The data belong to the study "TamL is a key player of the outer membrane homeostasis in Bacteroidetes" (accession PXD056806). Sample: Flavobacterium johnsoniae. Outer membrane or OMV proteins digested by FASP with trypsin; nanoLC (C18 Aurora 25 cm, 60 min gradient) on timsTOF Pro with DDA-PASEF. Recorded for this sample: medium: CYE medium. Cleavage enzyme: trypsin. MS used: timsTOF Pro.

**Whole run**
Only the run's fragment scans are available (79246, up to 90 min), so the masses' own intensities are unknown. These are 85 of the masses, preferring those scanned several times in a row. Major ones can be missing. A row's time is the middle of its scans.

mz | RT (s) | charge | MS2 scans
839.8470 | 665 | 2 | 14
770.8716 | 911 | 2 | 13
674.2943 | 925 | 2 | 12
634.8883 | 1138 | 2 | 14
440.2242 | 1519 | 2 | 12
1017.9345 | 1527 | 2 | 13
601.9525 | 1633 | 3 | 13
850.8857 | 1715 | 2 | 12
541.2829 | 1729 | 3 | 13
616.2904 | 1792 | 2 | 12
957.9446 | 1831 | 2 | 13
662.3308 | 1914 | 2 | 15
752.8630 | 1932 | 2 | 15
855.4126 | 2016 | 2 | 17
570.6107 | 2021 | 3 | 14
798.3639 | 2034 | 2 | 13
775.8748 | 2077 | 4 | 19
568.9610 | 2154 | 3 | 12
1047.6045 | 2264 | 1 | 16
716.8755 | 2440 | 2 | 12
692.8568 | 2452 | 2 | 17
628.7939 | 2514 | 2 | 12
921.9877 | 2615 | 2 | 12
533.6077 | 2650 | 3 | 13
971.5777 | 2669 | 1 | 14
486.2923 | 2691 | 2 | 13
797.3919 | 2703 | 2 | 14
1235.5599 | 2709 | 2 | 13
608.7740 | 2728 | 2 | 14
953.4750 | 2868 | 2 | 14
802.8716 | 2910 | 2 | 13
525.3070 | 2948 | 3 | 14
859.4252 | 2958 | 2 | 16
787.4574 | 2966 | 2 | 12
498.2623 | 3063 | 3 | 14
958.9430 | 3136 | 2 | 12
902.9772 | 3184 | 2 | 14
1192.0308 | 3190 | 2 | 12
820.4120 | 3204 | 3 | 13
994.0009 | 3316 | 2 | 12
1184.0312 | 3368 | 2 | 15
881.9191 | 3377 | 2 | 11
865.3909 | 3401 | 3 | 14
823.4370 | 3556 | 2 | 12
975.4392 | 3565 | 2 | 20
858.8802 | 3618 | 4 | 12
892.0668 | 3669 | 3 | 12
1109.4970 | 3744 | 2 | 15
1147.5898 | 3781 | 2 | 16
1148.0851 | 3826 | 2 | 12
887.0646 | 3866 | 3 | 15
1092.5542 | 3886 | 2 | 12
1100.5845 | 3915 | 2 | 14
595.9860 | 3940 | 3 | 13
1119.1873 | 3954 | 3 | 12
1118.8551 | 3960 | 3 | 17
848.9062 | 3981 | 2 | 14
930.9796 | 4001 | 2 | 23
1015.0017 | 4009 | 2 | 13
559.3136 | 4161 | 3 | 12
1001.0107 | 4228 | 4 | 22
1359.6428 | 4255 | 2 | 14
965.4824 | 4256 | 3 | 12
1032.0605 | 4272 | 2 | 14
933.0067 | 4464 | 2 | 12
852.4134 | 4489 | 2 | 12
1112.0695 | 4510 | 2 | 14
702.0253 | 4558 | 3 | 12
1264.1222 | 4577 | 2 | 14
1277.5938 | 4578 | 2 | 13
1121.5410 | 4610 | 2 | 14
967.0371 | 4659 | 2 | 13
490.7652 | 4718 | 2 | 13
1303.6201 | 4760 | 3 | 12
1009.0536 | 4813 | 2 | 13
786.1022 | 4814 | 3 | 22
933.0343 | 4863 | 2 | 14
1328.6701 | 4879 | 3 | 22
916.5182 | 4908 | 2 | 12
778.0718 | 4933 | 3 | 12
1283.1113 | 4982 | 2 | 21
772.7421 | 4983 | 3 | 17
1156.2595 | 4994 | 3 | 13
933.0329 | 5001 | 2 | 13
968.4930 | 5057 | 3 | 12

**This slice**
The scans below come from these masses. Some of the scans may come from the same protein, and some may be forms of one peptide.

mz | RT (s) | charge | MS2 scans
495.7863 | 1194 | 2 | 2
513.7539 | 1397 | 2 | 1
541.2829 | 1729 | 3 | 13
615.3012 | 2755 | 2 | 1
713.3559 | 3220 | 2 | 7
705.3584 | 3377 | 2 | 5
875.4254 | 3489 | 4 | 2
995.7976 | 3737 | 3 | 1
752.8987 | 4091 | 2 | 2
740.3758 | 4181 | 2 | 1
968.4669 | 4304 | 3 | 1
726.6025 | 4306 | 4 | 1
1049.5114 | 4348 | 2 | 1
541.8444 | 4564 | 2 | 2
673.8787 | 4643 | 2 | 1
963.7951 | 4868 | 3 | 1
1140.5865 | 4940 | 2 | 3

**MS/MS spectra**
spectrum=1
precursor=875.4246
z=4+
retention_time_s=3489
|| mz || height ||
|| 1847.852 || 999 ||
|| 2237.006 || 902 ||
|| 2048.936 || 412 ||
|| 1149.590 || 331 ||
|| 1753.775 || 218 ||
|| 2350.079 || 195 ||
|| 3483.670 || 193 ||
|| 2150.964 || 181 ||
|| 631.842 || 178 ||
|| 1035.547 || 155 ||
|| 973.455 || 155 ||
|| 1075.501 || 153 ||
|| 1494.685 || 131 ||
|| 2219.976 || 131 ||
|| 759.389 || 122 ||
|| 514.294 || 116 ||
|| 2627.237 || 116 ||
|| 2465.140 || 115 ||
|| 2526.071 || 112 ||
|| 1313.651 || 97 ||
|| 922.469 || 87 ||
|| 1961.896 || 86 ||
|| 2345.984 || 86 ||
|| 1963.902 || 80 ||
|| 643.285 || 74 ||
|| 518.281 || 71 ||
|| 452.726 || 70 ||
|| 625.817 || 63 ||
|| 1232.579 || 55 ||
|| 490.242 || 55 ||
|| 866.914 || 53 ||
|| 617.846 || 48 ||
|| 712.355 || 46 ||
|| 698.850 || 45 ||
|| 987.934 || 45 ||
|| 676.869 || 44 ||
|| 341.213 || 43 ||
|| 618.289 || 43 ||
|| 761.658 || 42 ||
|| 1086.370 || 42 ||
Fragment ions: b9-18(2+) 452.726, b5 514.294, y4 518.281, b12(2+) 631.842, b8 759.389, y15-18(2+) 866.914, b9 922.469, b10 1035.547, y19(2+) 1075.501, b11 1149.590, y22(2+) 1232.579, y12 1494.685, y16 1847.852, y17 1961.896, y18 2048.936, y20-17 2219.976, y20 2237.006, y21 2350.079
Candidate: TKNAVSASYLNISTSNPGQAPMHYGYVEYAHK
ID confidence: 90%
Source protein: YaiO beta-barrel domain-containing protein (Fjoh_3923, A5FCY8)

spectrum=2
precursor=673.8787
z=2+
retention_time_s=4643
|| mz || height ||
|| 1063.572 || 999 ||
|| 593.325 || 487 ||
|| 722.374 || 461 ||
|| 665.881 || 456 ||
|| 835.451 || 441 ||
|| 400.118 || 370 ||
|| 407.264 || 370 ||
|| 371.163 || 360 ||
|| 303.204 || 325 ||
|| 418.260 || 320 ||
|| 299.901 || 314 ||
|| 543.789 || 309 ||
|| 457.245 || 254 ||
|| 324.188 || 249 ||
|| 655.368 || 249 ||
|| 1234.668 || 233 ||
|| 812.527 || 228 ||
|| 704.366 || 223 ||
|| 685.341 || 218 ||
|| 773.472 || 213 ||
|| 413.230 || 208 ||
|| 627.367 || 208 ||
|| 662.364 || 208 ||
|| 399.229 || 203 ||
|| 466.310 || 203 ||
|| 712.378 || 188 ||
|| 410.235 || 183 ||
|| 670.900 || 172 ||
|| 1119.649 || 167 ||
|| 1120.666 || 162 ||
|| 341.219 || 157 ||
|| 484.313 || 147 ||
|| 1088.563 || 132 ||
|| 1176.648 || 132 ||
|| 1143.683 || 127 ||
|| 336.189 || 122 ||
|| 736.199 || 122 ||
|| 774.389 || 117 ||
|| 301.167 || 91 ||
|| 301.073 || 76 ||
Fragment ions: y3 407.264, y5 593.325, y6-18 704.366, y6 722.374, y7 835.451, y9 1063.572, y10 1176.648
Candidate: IGIEVIEADFIK
ID confidence: 99%
Source protein: Uroporphyrinogen-III synthase (SAMN05444388_108122, A0A1M5REV5)

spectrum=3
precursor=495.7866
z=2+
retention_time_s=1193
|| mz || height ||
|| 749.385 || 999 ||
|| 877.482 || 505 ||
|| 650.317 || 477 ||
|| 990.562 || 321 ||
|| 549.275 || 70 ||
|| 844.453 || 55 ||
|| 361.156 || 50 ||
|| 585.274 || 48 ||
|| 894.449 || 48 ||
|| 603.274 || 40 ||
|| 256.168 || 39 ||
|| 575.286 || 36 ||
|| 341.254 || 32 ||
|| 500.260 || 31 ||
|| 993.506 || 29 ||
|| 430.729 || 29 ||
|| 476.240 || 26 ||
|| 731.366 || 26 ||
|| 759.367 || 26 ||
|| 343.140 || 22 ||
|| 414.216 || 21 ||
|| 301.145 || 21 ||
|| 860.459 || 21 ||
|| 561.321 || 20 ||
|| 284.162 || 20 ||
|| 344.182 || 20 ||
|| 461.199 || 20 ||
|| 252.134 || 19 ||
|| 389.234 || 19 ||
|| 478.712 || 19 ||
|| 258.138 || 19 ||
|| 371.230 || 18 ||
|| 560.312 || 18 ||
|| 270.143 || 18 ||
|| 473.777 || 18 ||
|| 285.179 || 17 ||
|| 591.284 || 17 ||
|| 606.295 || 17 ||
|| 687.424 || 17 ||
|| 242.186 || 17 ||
Fragment ions: b2 242.186, b3 341.254, internal VTC[+57.0215]-18 343.140, internal VTC[+57.0215] 361.156, y3-18 371.230, y3 389.234, b7-17(2+) 414.216, y7-17(2+) 430.729, y4 549.275, y5 650.317, y6-18 731.366, y6 749.385, b7 844.453, y7-17 860.459, y7 877.482, prec 990.562
Candidate: IKVTC[+57.0215]LEK
ID confidence: 99%
Source protein: YaiO beta-barrel domain-containing protein (Fjoh_3923, A5FCY8)

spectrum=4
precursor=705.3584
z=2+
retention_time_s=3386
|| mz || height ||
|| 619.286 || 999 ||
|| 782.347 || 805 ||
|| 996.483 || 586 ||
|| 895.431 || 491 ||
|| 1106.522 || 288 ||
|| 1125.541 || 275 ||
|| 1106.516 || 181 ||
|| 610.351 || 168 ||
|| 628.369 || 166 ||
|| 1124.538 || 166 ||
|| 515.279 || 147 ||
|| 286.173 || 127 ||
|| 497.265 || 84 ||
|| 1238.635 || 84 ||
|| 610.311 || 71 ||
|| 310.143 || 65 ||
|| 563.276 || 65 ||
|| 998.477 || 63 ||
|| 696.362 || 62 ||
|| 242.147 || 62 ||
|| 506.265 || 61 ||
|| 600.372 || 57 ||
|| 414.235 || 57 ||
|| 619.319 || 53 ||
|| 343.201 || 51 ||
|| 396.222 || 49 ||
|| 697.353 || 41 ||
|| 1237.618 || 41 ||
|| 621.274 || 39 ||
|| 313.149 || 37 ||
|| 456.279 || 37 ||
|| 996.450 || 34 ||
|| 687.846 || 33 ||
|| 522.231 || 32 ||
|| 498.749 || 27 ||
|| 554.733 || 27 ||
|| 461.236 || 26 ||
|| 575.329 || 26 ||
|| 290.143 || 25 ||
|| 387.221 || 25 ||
Fragment ions: internal IQ 242.147, b3 286.173, y2 290.143, b4-18 396.222, b4 414.235, internal IQTL 456.279, b5-18 497.265, y8(2+) 498.749, b5 515.279, y4 522.231, a6 600.372, y10-18(2+) 610.311, b6-18 610.351, y5 619.286, y10(2+) 619.319, b6 628.369, prec-18(2+) 696.362, y6 782.347, y7 895.431, y8 996.483, y9-18 1106.522, y9 1124.538, y10 1237.618
Candidate: TAIQTLYPMTDR
ID confidence: 99%
Source protein: YaiO beta-barrel domain-containing protein (Fjoh_3923, A5FCY8)

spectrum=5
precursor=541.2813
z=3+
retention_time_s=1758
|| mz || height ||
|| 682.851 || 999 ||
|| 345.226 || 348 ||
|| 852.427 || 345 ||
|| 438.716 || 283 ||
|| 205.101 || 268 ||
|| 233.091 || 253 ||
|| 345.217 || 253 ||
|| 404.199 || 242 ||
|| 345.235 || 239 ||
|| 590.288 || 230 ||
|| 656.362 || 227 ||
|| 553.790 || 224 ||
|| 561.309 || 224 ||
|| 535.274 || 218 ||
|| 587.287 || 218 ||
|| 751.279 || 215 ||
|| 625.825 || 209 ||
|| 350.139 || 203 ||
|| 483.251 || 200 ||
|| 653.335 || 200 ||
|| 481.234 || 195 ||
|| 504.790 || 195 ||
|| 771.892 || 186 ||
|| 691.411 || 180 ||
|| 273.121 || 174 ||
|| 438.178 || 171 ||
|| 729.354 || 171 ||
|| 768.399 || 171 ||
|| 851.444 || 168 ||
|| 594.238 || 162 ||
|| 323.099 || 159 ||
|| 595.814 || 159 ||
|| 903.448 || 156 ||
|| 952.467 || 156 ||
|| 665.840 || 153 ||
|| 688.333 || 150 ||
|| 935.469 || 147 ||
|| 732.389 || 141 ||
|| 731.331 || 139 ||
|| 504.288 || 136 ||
Fragment ions: y3 345.226, y9(2+) 504.288, prec-18(3+) 535.274, y10(2+) 561.309, y11(2+) 625.825, y12(2+) 682.851, y13(2+) 732.389
Candidate: ASVNENSTQAFKGIR
ID confidence: 90%
Source protein: YaiO beta-barrel domain-containing protein (Fjoh_3923, A5FCY8)

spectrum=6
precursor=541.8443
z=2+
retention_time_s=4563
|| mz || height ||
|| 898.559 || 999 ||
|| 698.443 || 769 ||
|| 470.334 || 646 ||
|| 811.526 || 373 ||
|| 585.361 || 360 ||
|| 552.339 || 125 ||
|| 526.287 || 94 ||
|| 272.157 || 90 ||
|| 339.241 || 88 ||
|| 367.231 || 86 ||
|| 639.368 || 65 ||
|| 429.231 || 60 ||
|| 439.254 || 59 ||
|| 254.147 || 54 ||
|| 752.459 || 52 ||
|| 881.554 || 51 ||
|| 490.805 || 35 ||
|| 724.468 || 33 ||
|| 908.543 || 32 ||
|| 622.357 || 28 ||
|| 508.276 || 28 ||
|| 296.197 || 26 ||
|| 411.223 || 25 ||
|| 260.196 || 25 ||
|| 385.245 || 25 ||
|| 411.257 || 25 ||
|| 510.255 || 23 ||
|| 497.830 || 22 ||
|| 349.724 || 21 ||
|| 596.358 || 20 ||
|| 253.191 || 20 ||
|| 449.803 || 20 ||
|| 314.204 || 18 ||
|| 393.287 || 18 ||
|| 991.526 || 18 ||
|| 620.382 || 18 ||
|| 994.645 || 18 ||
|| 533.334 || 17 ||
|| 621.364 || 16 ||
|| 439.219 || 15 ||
Fragment ions: b3-18 254.147, y2 260.196, b3 272.157, internal LSL-18 296.197, internal LSL 314.204, y6(2+) 349.724, b4-18 367.231, b4 385.245, internal SLID 429.231, internal LIDP 439.254, y4 470.334, prec-17(2+) 533.334, y5 585.361, y6 698.443, y7 811.526, y8 898.559
Candidate: ALSLIDPLLK
ID confidence: 99%
Source protein: YaiO beta-barrel domain-containing protein (Fjoh_3923, A5FCY8)

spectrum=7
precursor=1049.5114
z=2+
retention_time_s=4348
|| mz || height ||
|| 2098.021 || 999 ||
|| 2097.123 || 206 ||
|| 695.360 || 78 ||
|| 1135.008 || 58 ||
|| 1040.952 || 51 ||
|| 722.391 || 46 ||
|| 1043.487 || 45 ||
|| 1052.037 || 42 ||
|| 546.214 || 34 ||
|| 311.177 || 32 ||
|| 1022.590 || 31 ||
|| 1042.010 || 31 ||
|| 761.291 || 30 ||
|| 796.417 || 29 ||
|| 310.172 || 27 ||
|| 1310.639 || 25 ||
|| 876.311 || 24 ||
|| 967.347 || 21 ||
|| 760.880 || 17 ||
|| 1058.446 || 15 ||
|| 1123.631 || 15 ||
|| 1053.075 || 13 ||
Fragment ions: y2 310.172, y6 695.360, b6 761.291, y7 796.417, b7 876.311, y9 1022.590, y10 1123.631, prec 2098.021
Candidate: MHFETDDVTLLTGQISYK
ID confidence: 90%
Source protein: YaiO beta-barrel domain-containing protein (Fjoh_3923, A5FCY8)

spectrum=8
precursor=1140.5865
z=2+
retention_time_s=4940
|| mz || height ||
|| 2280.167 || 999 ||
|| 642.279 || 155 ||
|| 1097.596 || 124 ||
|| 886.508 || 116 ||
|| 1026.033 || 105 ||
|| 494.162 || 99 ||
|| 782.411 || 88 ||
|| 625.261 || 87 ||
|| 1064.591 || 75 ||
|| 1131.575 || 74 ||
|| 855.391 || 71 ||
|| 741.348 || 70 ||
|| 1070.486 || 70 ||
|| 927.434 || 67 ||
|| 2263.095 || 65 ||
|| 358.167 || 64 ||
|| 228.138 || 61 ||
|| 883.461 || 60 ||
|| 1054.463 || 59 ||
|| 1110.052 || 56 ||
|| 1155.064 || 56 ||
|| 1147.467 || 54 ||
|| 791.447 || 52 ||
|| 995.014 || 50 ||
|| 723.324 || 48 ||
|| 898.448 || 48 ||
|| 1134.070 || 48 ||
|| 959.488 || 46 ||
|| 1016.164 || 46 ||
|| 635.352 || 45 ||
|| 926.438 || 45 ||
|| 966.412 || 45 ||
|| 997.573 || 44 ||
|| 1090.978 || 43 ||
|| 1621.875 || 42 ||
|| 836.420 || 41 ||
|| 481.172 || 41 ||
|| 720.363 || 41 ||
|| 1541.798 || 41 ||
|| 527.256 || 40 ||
Fragment ions: b6-17 625.261, y5 635.352, b6 642.279, b7-18 723.324, b7 741.348, y6 782.411, b8 855.391, y7 883.461, b9 926.438, b10-17 966.412, y19(2+) 1026.033, b11 1070.486, y9 1097.596, prec-18(2+) 1131.575, y15-17 1621.875
Candidate: DNGNQIVNAGSLTLTFNNLFK
ID confidence: 99%
Source protein: Hypothetical lipoprotein (Fjoh_0407, A5FMX5)

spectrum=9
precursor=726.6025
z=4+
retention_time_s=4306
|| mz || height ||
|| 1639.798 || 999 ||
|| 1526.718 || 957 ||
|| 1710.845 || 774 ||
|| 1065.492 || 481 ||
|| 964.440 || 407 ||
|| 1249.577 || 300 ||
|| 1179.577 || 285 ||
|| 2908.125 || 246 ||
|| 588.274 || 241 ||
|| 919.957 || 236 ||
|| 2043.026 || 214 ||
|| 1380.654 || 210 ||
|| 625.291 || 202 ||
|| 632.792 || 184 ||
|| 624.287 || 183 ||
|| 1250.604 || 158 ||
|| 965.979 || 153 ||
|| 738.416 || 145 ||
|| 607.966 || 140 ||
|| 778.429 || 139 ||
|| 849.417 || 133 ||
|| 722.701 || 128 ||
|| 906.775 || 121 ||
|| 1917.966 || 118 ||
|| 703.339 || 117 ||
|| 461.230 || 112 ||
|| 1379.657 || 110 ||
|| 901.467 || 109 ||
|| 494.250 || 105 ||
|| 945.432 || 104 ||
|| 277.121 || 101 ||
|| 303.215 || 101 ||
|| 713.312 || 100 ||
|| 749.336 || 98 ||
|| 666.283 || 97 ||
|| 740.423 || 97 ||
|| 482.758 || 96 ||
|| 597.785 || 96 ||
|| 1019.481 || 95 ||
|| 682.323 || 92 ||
Fragment ions: internal FE 277.121, b11-18(2+) 588.274, b12-17(2+) 624.287, b12(2+) 632.792, y6 738.416, b8 849.417, y7 901.467, y23(3+) 906.775, y15(2+) 919.957, b9 964.440, y17-17(2+) 1019.481, b10 1065.492, y9 1179.577, y10 1250.604, y11 1379.657, y12 1526.718, y13 1639.798, y14 1710.845
Candidate: ANIGHIENDTQALFEADYYQTFSKK
ID confidence: 99%
Source protein: YaiO beta-barrel domain-containing protein (Fjoh_3923, A5FCY8)

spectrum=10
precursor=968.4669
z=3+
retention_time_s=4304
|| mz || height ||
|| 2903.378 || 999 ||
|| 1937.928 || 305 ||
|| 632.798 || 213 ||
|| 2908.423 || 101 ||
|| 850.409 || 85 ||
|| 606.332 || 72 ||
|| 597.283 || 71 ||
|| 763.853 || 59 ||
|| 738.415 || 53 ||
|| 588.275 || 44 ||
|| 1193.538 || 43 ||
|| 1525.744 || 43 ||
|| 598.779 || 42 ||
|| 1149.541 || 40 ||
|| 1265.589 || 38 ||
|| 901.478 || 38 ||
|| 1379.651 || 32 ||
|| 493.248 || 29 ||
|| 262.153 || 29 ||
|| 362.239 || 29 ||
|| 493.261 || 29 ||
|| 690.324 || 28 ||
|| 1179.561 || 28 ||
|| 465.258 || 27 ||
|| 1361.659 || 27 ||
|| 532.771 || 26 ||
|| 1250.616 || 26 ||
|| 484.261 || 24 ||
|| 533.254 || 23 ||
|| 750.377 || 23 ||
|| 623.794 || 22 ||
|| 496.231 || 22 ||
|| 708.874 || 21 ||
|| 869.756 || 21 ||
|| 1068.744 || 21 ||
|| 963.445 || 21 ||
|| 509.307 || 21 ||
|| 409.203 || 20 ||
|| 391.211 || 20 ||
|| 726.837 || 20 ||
The same neutral mass as scan 9, at another charge and at about the same time. Recurring here: scan 9's b12(2+), y6, y7, y9, y10 and y11.
Fragment ions: y3 362.239, a5 465.258, b5 493.248, y4 509.307, y8(2+) 532.771, b10(2+) 533.254, b11-18(2+) 588.275, b11(2+) 597.283, b6 606.332, b12-18(2+) 623.794, b12(2+) 632.798, y11(2+) 690.324, y6 738.415, y12(2+) 763.853, y7 901.478, y19(2+) 1149.541, y9 1179.561, b11 1193.538, y10 1250.616, y21-18(2+) 1265.589, y11-18 1361.659, y11 1379.651, prec 2903.378
Candidate: ANIGHIENDTQALFEADYYQTFSKK
ID confidence: 98%
Source protein: YaiO beta-barrel domain-containing protein (Fjoh_3923, A5FCY8)

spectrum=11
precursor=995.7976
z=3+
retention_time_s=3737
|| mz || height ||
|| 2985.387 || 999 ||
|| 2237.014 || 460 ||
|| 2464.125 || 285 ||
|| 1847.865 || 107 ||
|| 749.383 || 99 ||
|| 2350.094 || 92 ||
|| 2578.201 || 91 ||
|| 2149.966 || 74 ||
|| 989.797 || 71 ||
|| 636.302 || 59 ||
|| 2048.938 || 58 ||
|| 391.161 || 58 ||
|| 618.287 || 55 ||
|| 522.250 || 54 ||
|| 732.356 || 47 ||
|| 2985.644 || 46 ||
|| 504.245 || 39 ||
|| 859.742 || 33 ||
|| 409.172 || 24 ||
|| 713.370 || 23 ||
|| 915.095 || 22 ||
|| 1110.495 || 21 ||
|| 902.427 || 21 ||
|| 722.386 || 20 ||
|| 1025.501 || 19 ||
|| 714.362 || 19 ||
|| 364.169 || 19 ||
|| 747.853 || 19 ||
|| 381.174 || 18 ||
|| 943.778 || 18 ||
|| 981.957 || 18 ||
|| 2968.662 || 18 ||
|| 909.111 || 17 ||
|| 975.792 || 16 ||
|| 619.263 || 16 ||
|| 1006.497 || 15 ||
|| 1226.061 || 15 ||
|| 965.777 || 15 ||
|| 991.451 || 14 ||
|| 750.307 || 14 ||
Against scan 1, this peptide measures about 513.30 Da lighter. The peaks in common include scan 1's y16, y18, y20 and y21. Shifted by that mass: that scan's b9 to 409.172 (b4 here), b10 to 522.250 (b5 here), b11 to 636.302 (b6 here).
Fragment ions: a4 381.174, b4-18 391.161, b4 409.172, b5-18 504.245, b5 522.250, b6-18 618.287, b6-17 619.263, b6 636.302, b7-17 732.356, y12(2+) 747.853, b7 749.383, prec-18(3+) 989.797, b10-18 1006.497, y20-17(2+) 1110.495, b23-17(2+) 1226.061, y16 1847.865, y18 2048.938, y19 2149.966, y20 2237.014, y21 2350.094, y22 2464.125, prec 2985.387
Candidate: SASYLNISTSNPGQAPMHYGYVEYAHK
ID confidence: 90%
Source protein: YaiO beta-barrel domain-containing protein (Fjoh_3923, A5FCY8)

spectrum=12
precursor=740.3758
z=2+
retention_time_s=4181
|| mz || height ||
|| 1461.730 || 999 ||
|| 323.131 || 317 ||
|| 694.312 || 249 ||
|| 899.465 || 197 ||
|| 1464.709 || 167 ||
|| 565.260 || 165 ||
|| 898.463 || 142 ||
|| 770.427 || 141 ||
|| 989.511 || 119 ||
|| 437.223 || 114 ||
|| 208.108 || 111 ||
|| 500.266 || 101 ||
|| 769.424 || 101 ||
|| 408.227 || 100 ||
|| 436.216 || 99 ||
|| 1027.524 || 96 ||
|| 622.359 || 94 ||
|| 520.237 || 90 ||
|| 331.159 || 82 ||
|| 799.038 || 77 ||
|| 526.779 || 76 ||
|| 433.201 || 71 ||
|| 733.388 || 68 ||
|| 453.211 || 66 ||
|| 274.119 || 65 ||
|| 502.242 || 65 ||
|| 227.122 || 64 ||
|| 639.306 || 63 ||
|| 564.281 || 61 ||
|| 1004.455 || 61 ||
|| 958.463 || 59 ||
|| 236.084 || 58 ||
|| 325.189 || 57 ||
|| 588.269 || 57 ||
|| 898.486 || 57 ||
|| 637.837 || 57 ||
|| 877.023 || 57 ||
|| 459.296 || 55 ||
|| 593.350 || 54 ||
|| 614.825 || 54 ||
Fragment ions: b2-18 208.108, b3-17 323.131, internal PNL 325.189, b4-17 436.216, y4 459.296, b5-18 564.281, b5-17 565.260, y5 622.359, b6-17 694.312, y6 769.424, y7 898.463, b8-17 1004.455, y8 1027.524
Candidate: QPNLEEFYQIAK
ID confidence: 90%
Source protein: Helix-turn-helix domain protein (Fjoh_4372, A5FBP6)

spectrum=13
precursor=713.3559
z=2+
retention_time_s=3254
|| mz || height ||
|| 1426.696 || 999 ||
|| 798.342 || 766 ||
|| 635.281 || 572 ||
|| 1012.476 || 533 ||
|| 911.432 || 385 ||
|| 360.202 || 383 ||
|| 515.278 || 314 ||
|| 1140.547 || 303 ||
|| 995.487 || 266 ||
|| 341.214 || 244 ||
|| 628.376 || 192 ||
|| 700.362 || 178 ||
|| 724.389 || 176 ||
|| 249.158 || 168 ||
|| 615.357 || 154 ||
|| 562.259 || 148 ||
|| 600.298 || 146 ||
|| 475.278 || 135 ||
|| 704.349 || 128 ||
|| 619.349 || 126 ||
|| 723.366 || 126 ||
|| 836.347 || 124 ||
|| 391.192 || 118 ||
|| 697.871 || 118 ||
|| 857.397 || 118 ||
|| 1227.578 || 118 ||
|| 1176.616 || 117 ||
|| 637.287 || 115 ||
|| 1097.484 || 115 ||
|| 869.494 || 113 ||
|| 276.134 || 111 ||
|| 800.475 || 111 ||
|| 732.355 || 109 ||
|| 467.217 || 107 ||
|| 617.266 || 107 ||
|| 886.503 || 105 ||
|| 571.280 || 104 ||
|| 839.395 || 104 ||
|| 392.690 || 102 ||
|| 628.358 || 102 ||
Relative to scan 4, the neutral mass is about 16.00 Da heavier. Recurring here: scan 4's b5 and b6. Moved by the same mass: scan 4's y5 to 635.281, y6 to 798.342, y7 to 911.432, y8 to 1012.476, y9 to 1140.547.
Fragment ions: y3 391.192, b5 515.278, y9-17(2+) 562.259, y5-64 571.280, y5-18 617.266, b6 628.358, y5 635.281, prec-18(2+) 704.349, y6 798.342, y7 911.432, y8 1012.476, y9 1140.547
Candidate: TAIQTLYPM[+15.9949]TDR
ID confidence: 99%
Source protein: YaiO beta-barrel domain-containing protein (Fjoh_3923, A5FCY8)

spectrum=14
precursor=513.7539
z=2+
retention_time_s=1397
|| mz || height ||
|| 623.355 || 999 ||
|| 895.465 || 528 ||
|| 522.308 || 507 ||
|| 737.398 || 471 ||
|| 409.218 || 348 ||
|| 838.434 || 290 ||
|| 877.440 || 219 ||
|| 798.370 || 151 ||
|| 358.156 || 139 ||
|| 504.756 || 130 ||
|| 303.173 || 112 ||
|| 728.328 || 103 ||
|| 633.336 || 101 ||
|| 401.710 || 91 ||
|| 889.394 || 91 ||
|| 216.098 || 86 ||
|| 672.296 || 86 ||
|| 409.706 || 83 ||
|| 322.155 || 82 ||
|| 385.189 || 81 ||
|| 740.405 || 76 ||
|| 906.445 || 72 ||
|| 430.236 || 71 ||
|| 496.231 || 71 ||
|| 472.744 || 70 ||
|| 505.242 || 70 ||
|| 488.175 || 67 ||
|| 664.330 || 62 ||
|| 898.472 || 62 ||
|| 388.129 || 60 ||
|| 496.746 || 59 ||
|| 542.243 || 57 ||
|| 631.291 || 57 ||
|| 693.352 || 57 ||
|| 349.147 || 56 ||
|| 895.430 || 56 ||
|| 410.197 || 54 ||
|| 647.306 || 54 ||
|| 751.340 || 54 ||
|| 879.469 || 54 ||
Fragment ions: internal TN 216.098, y5-18(2+) 303.173, y3 409.218, b5-17 488.175, prec-18(2+) 504.756, prec-17(2+) 505.242, y4 522.308, y5 623.355, b7-17 672.296, y6 737.398, y7 838.434, y8-18 877.440, y8 895.465
Candidate: MGTNTIAYR
ID confidence: 99%
Source protein: YaiO beta-barrel domain-containing protein (Fjoh_3923, A5FCY8)

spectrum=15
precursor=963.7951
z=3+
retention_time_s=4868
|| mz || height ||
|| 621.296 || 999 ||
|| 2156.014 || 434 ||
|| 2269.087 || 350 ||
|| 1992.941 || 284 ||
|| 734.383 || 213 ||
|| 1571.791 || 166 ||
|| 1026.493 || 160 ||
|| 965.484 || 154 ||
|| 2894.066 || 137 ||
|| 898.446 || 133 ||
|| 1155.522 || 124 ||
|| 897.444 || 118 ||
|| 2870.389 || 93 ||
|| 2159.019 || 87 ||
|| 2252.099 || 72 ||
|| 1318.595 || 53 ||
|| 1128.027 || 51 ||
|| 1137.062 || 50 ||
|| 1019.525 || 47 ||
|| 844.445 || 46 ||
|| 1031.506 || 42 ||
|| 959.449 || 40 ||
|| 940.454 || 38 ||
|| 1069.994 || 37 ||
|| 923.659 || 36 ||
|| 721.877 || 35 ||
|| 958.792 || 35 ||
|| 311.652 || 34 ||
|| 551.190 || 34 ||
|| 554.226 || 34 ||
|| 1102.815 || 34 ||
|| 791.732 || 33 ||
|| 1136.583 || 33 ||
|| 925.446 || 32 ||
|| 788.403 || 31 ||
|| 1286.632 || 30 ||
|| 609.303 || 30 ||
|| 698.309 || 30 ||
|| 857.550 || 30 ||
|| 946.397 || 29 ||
Fragment ions: b5 554.226, y5 621.296, b12(2+) 721.877, y6 734.383, y7 897.444, y7 M+1 898.446, b9 1019.525, y8 1026.493, b17-17(2+) 1069.994, y9 1155.522, y10 1318.595, b13 1571.791, b16 1992.941, b17 2156.014, b18 2269.087
Candidate: GDSFFVRPIFLYEYEEYLPGEYR
ID confidence: 90%
Source protein: YaiO beta-barrel domain-containing protein (Fjoh_3923, A5FCY8)

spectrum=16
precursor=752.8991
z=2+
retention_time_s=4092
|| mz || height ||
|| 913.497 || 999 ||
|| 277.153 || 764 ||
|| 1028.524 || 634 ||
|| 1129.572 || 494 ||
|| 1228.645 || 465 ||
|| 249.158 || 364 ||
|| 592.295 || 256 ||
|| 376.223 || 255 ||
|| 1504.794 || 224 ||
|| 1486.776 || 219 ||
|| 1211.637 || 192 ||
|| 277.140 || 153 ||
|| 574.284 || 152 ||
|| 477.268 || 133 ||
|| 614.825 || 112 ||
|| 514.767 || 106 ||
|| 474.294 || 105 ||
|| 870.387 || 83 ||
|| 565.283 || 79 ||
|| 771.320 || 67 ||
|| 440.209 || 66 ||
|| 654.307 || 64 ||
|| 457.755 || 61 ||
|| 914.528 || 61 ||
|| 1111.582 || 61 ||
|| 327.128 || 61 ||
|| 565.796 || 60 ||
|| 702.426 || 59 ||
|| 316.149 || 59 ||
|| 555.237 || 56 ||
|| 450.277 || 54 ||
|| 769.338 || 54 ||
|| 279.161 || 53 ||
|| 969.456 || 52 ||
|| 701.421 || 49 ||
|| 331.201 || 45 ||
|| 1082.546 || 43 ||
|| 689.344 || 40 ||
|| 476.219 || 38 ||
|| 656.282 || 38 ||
Fragment ions: a2 249.158, b2 277.153, internal VTD 316.149, internal PDN 327.128, b3 376.223, y4 474.294, b4 477.268, y9(2+) 514.767, internal PDNID 555.237, y10(2+) 565.283, b5-18 574.284, b5 592.295, y11(2+) 614.825, internal PDNIDV 654.307, b6 689.344, y6 701.421, y8 913.497, y9 1028.524, y10-18 1111.582, y10 1129.572, y11-17 1211.637, y11 1228.645, prec 1504.794
Candidate: YLVTDPDNIDVLK
ID confidence: 99%
Source protein: YaiO beta-barrel domain-containing protein (Fjoh_3923, A5FCY8)

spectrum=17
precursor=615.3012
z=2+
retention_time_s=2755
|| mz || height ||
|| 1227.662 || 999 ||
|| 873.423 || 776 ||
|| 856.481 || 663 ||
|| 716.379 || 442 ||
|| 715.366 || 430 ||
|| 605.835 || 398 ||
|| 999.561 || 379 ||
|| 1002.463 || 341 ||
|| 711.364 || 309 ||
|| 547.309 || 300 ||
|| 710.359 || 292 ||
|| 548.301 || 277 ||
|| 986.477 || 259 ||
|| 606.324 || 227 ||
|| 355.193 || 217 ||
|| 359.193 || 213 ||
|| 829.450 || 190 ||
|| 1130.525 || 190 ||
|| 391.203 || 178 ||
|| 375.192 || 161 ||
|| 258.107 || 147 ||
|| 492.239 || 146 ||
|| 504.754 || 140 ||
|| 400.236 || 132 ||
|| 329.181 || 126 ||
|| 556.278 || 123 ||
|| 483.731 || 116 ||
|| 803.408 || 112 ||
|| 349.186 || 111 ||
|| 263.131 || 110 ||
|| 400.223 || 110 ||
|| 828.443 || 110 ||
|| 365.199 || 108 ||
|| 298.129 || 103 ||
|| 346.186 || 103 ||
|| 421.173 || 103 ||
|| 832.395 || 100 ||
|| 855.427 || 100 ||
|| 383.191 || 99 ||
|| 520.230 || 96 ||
Fragment ions: internal GAE 258.107, y3 400.236, internal GAEY 421.173, b5 520.230, y4 547.309, y5 710.359, y6 873.423, b8 986.477, y7 1002.463, y9 1130.525
Candidate: VGAEYYFRPQ
ID confidence: 99%
Source protein: YaiO beta-barrel domain-containing protein (Fjoh_3923, A5FCY8)

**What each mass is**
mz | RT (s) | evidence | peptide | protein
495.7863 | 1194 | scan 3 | IKVTC[+57.0215]LEK | YaiO beta-barrel domain-containing protein (A5FCY8)
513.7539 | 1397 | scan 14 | MGTNTIAYR | YaiO beta-barrel domain-containing protein (A5FCY8)
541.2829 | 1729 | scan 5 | ASVNENSTQAFKGIR | YaiO beta-barrel domain-containing protein (A5FCY8)
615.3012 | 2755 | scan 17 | VGAEYYFRPQ | YaiO beta-barrel domain-containing protein (A5FCY8)
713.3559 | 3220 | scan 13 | TAIQTLYPM[+15.9949]TDR | YaiO beta-barrel domain-containing protein (A5FCY8)
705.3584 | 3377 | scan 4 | TAIQTLYPMTDR | YaiO beta-barrel domain-containing protein (A5FCY8)
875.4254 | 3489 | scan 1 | TKNAVSASYLNISTSNPGQAPMHYGYVEYAHK | YaiO beta-barrel domain-containing protein (A5FCY8)
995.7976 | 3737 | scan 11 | SASYLNISTSNPGQAPMHYGYVEYAHK | YaiO beta-barrel domain-containing protein (A5FCY8)
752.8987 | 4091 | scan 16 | YLVTDPDNIDVLK | YaiO beta-barrel domain-containing protein (A5FCY8)
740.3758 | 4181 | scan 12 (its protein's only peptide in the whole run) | QPNLEEFYQIAK | Helix-turn-helix domain protein (A5FBP6) (rests on one peptide)
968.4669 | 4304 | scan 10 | ANIGHIENDTQALFEADYYQTFSKK | YaiO beta-barrel domain-containing protein (A5FCY8)
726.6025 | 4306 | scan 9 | ANIGHIENDTQALFEADYYQTFSKK | YaiO beta-barrel domain-containing protein (A5FCY8)
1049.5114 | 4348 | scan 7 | MHFETDDVTLLTGQISYK | YaiO beta-barrel domain-containing protein (A5FCY8)
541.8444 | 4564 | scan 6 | ALSLIDPLLK | YaiO beta-barrel domain-containing protein (A5FCY8)
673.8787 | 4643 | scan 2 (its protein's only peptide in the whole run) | IGIEVIEADFIK | Uroporphyrinogen-III synthase (A0A1M5REV5) (rests on one peptide)
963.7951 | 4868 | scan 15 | GDSFFVRPIFLYEYEEYLPGEYR | YaiO beta-barrel domain-containing protein (A5FCY8)
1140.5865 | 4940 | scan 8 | DNGNQIVNAGSLTLTFNNLFK | Hypothetical lipoprotein (A5FMX5)

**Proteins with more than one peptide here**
- Scans 1, 3, 4, 5, 6, 7, 9, 10, 11, 13, 14, 15, 16 and 17: 12 peptides of YaiO beta-barrel domain-containing protein (Fjoh_3923, A5FCY8). These scans cover residues 43-52, 76-87, 118-138, 152-166, 173-204, 214-238, 259-268, 280-306 and 369-391 of its 404 residues.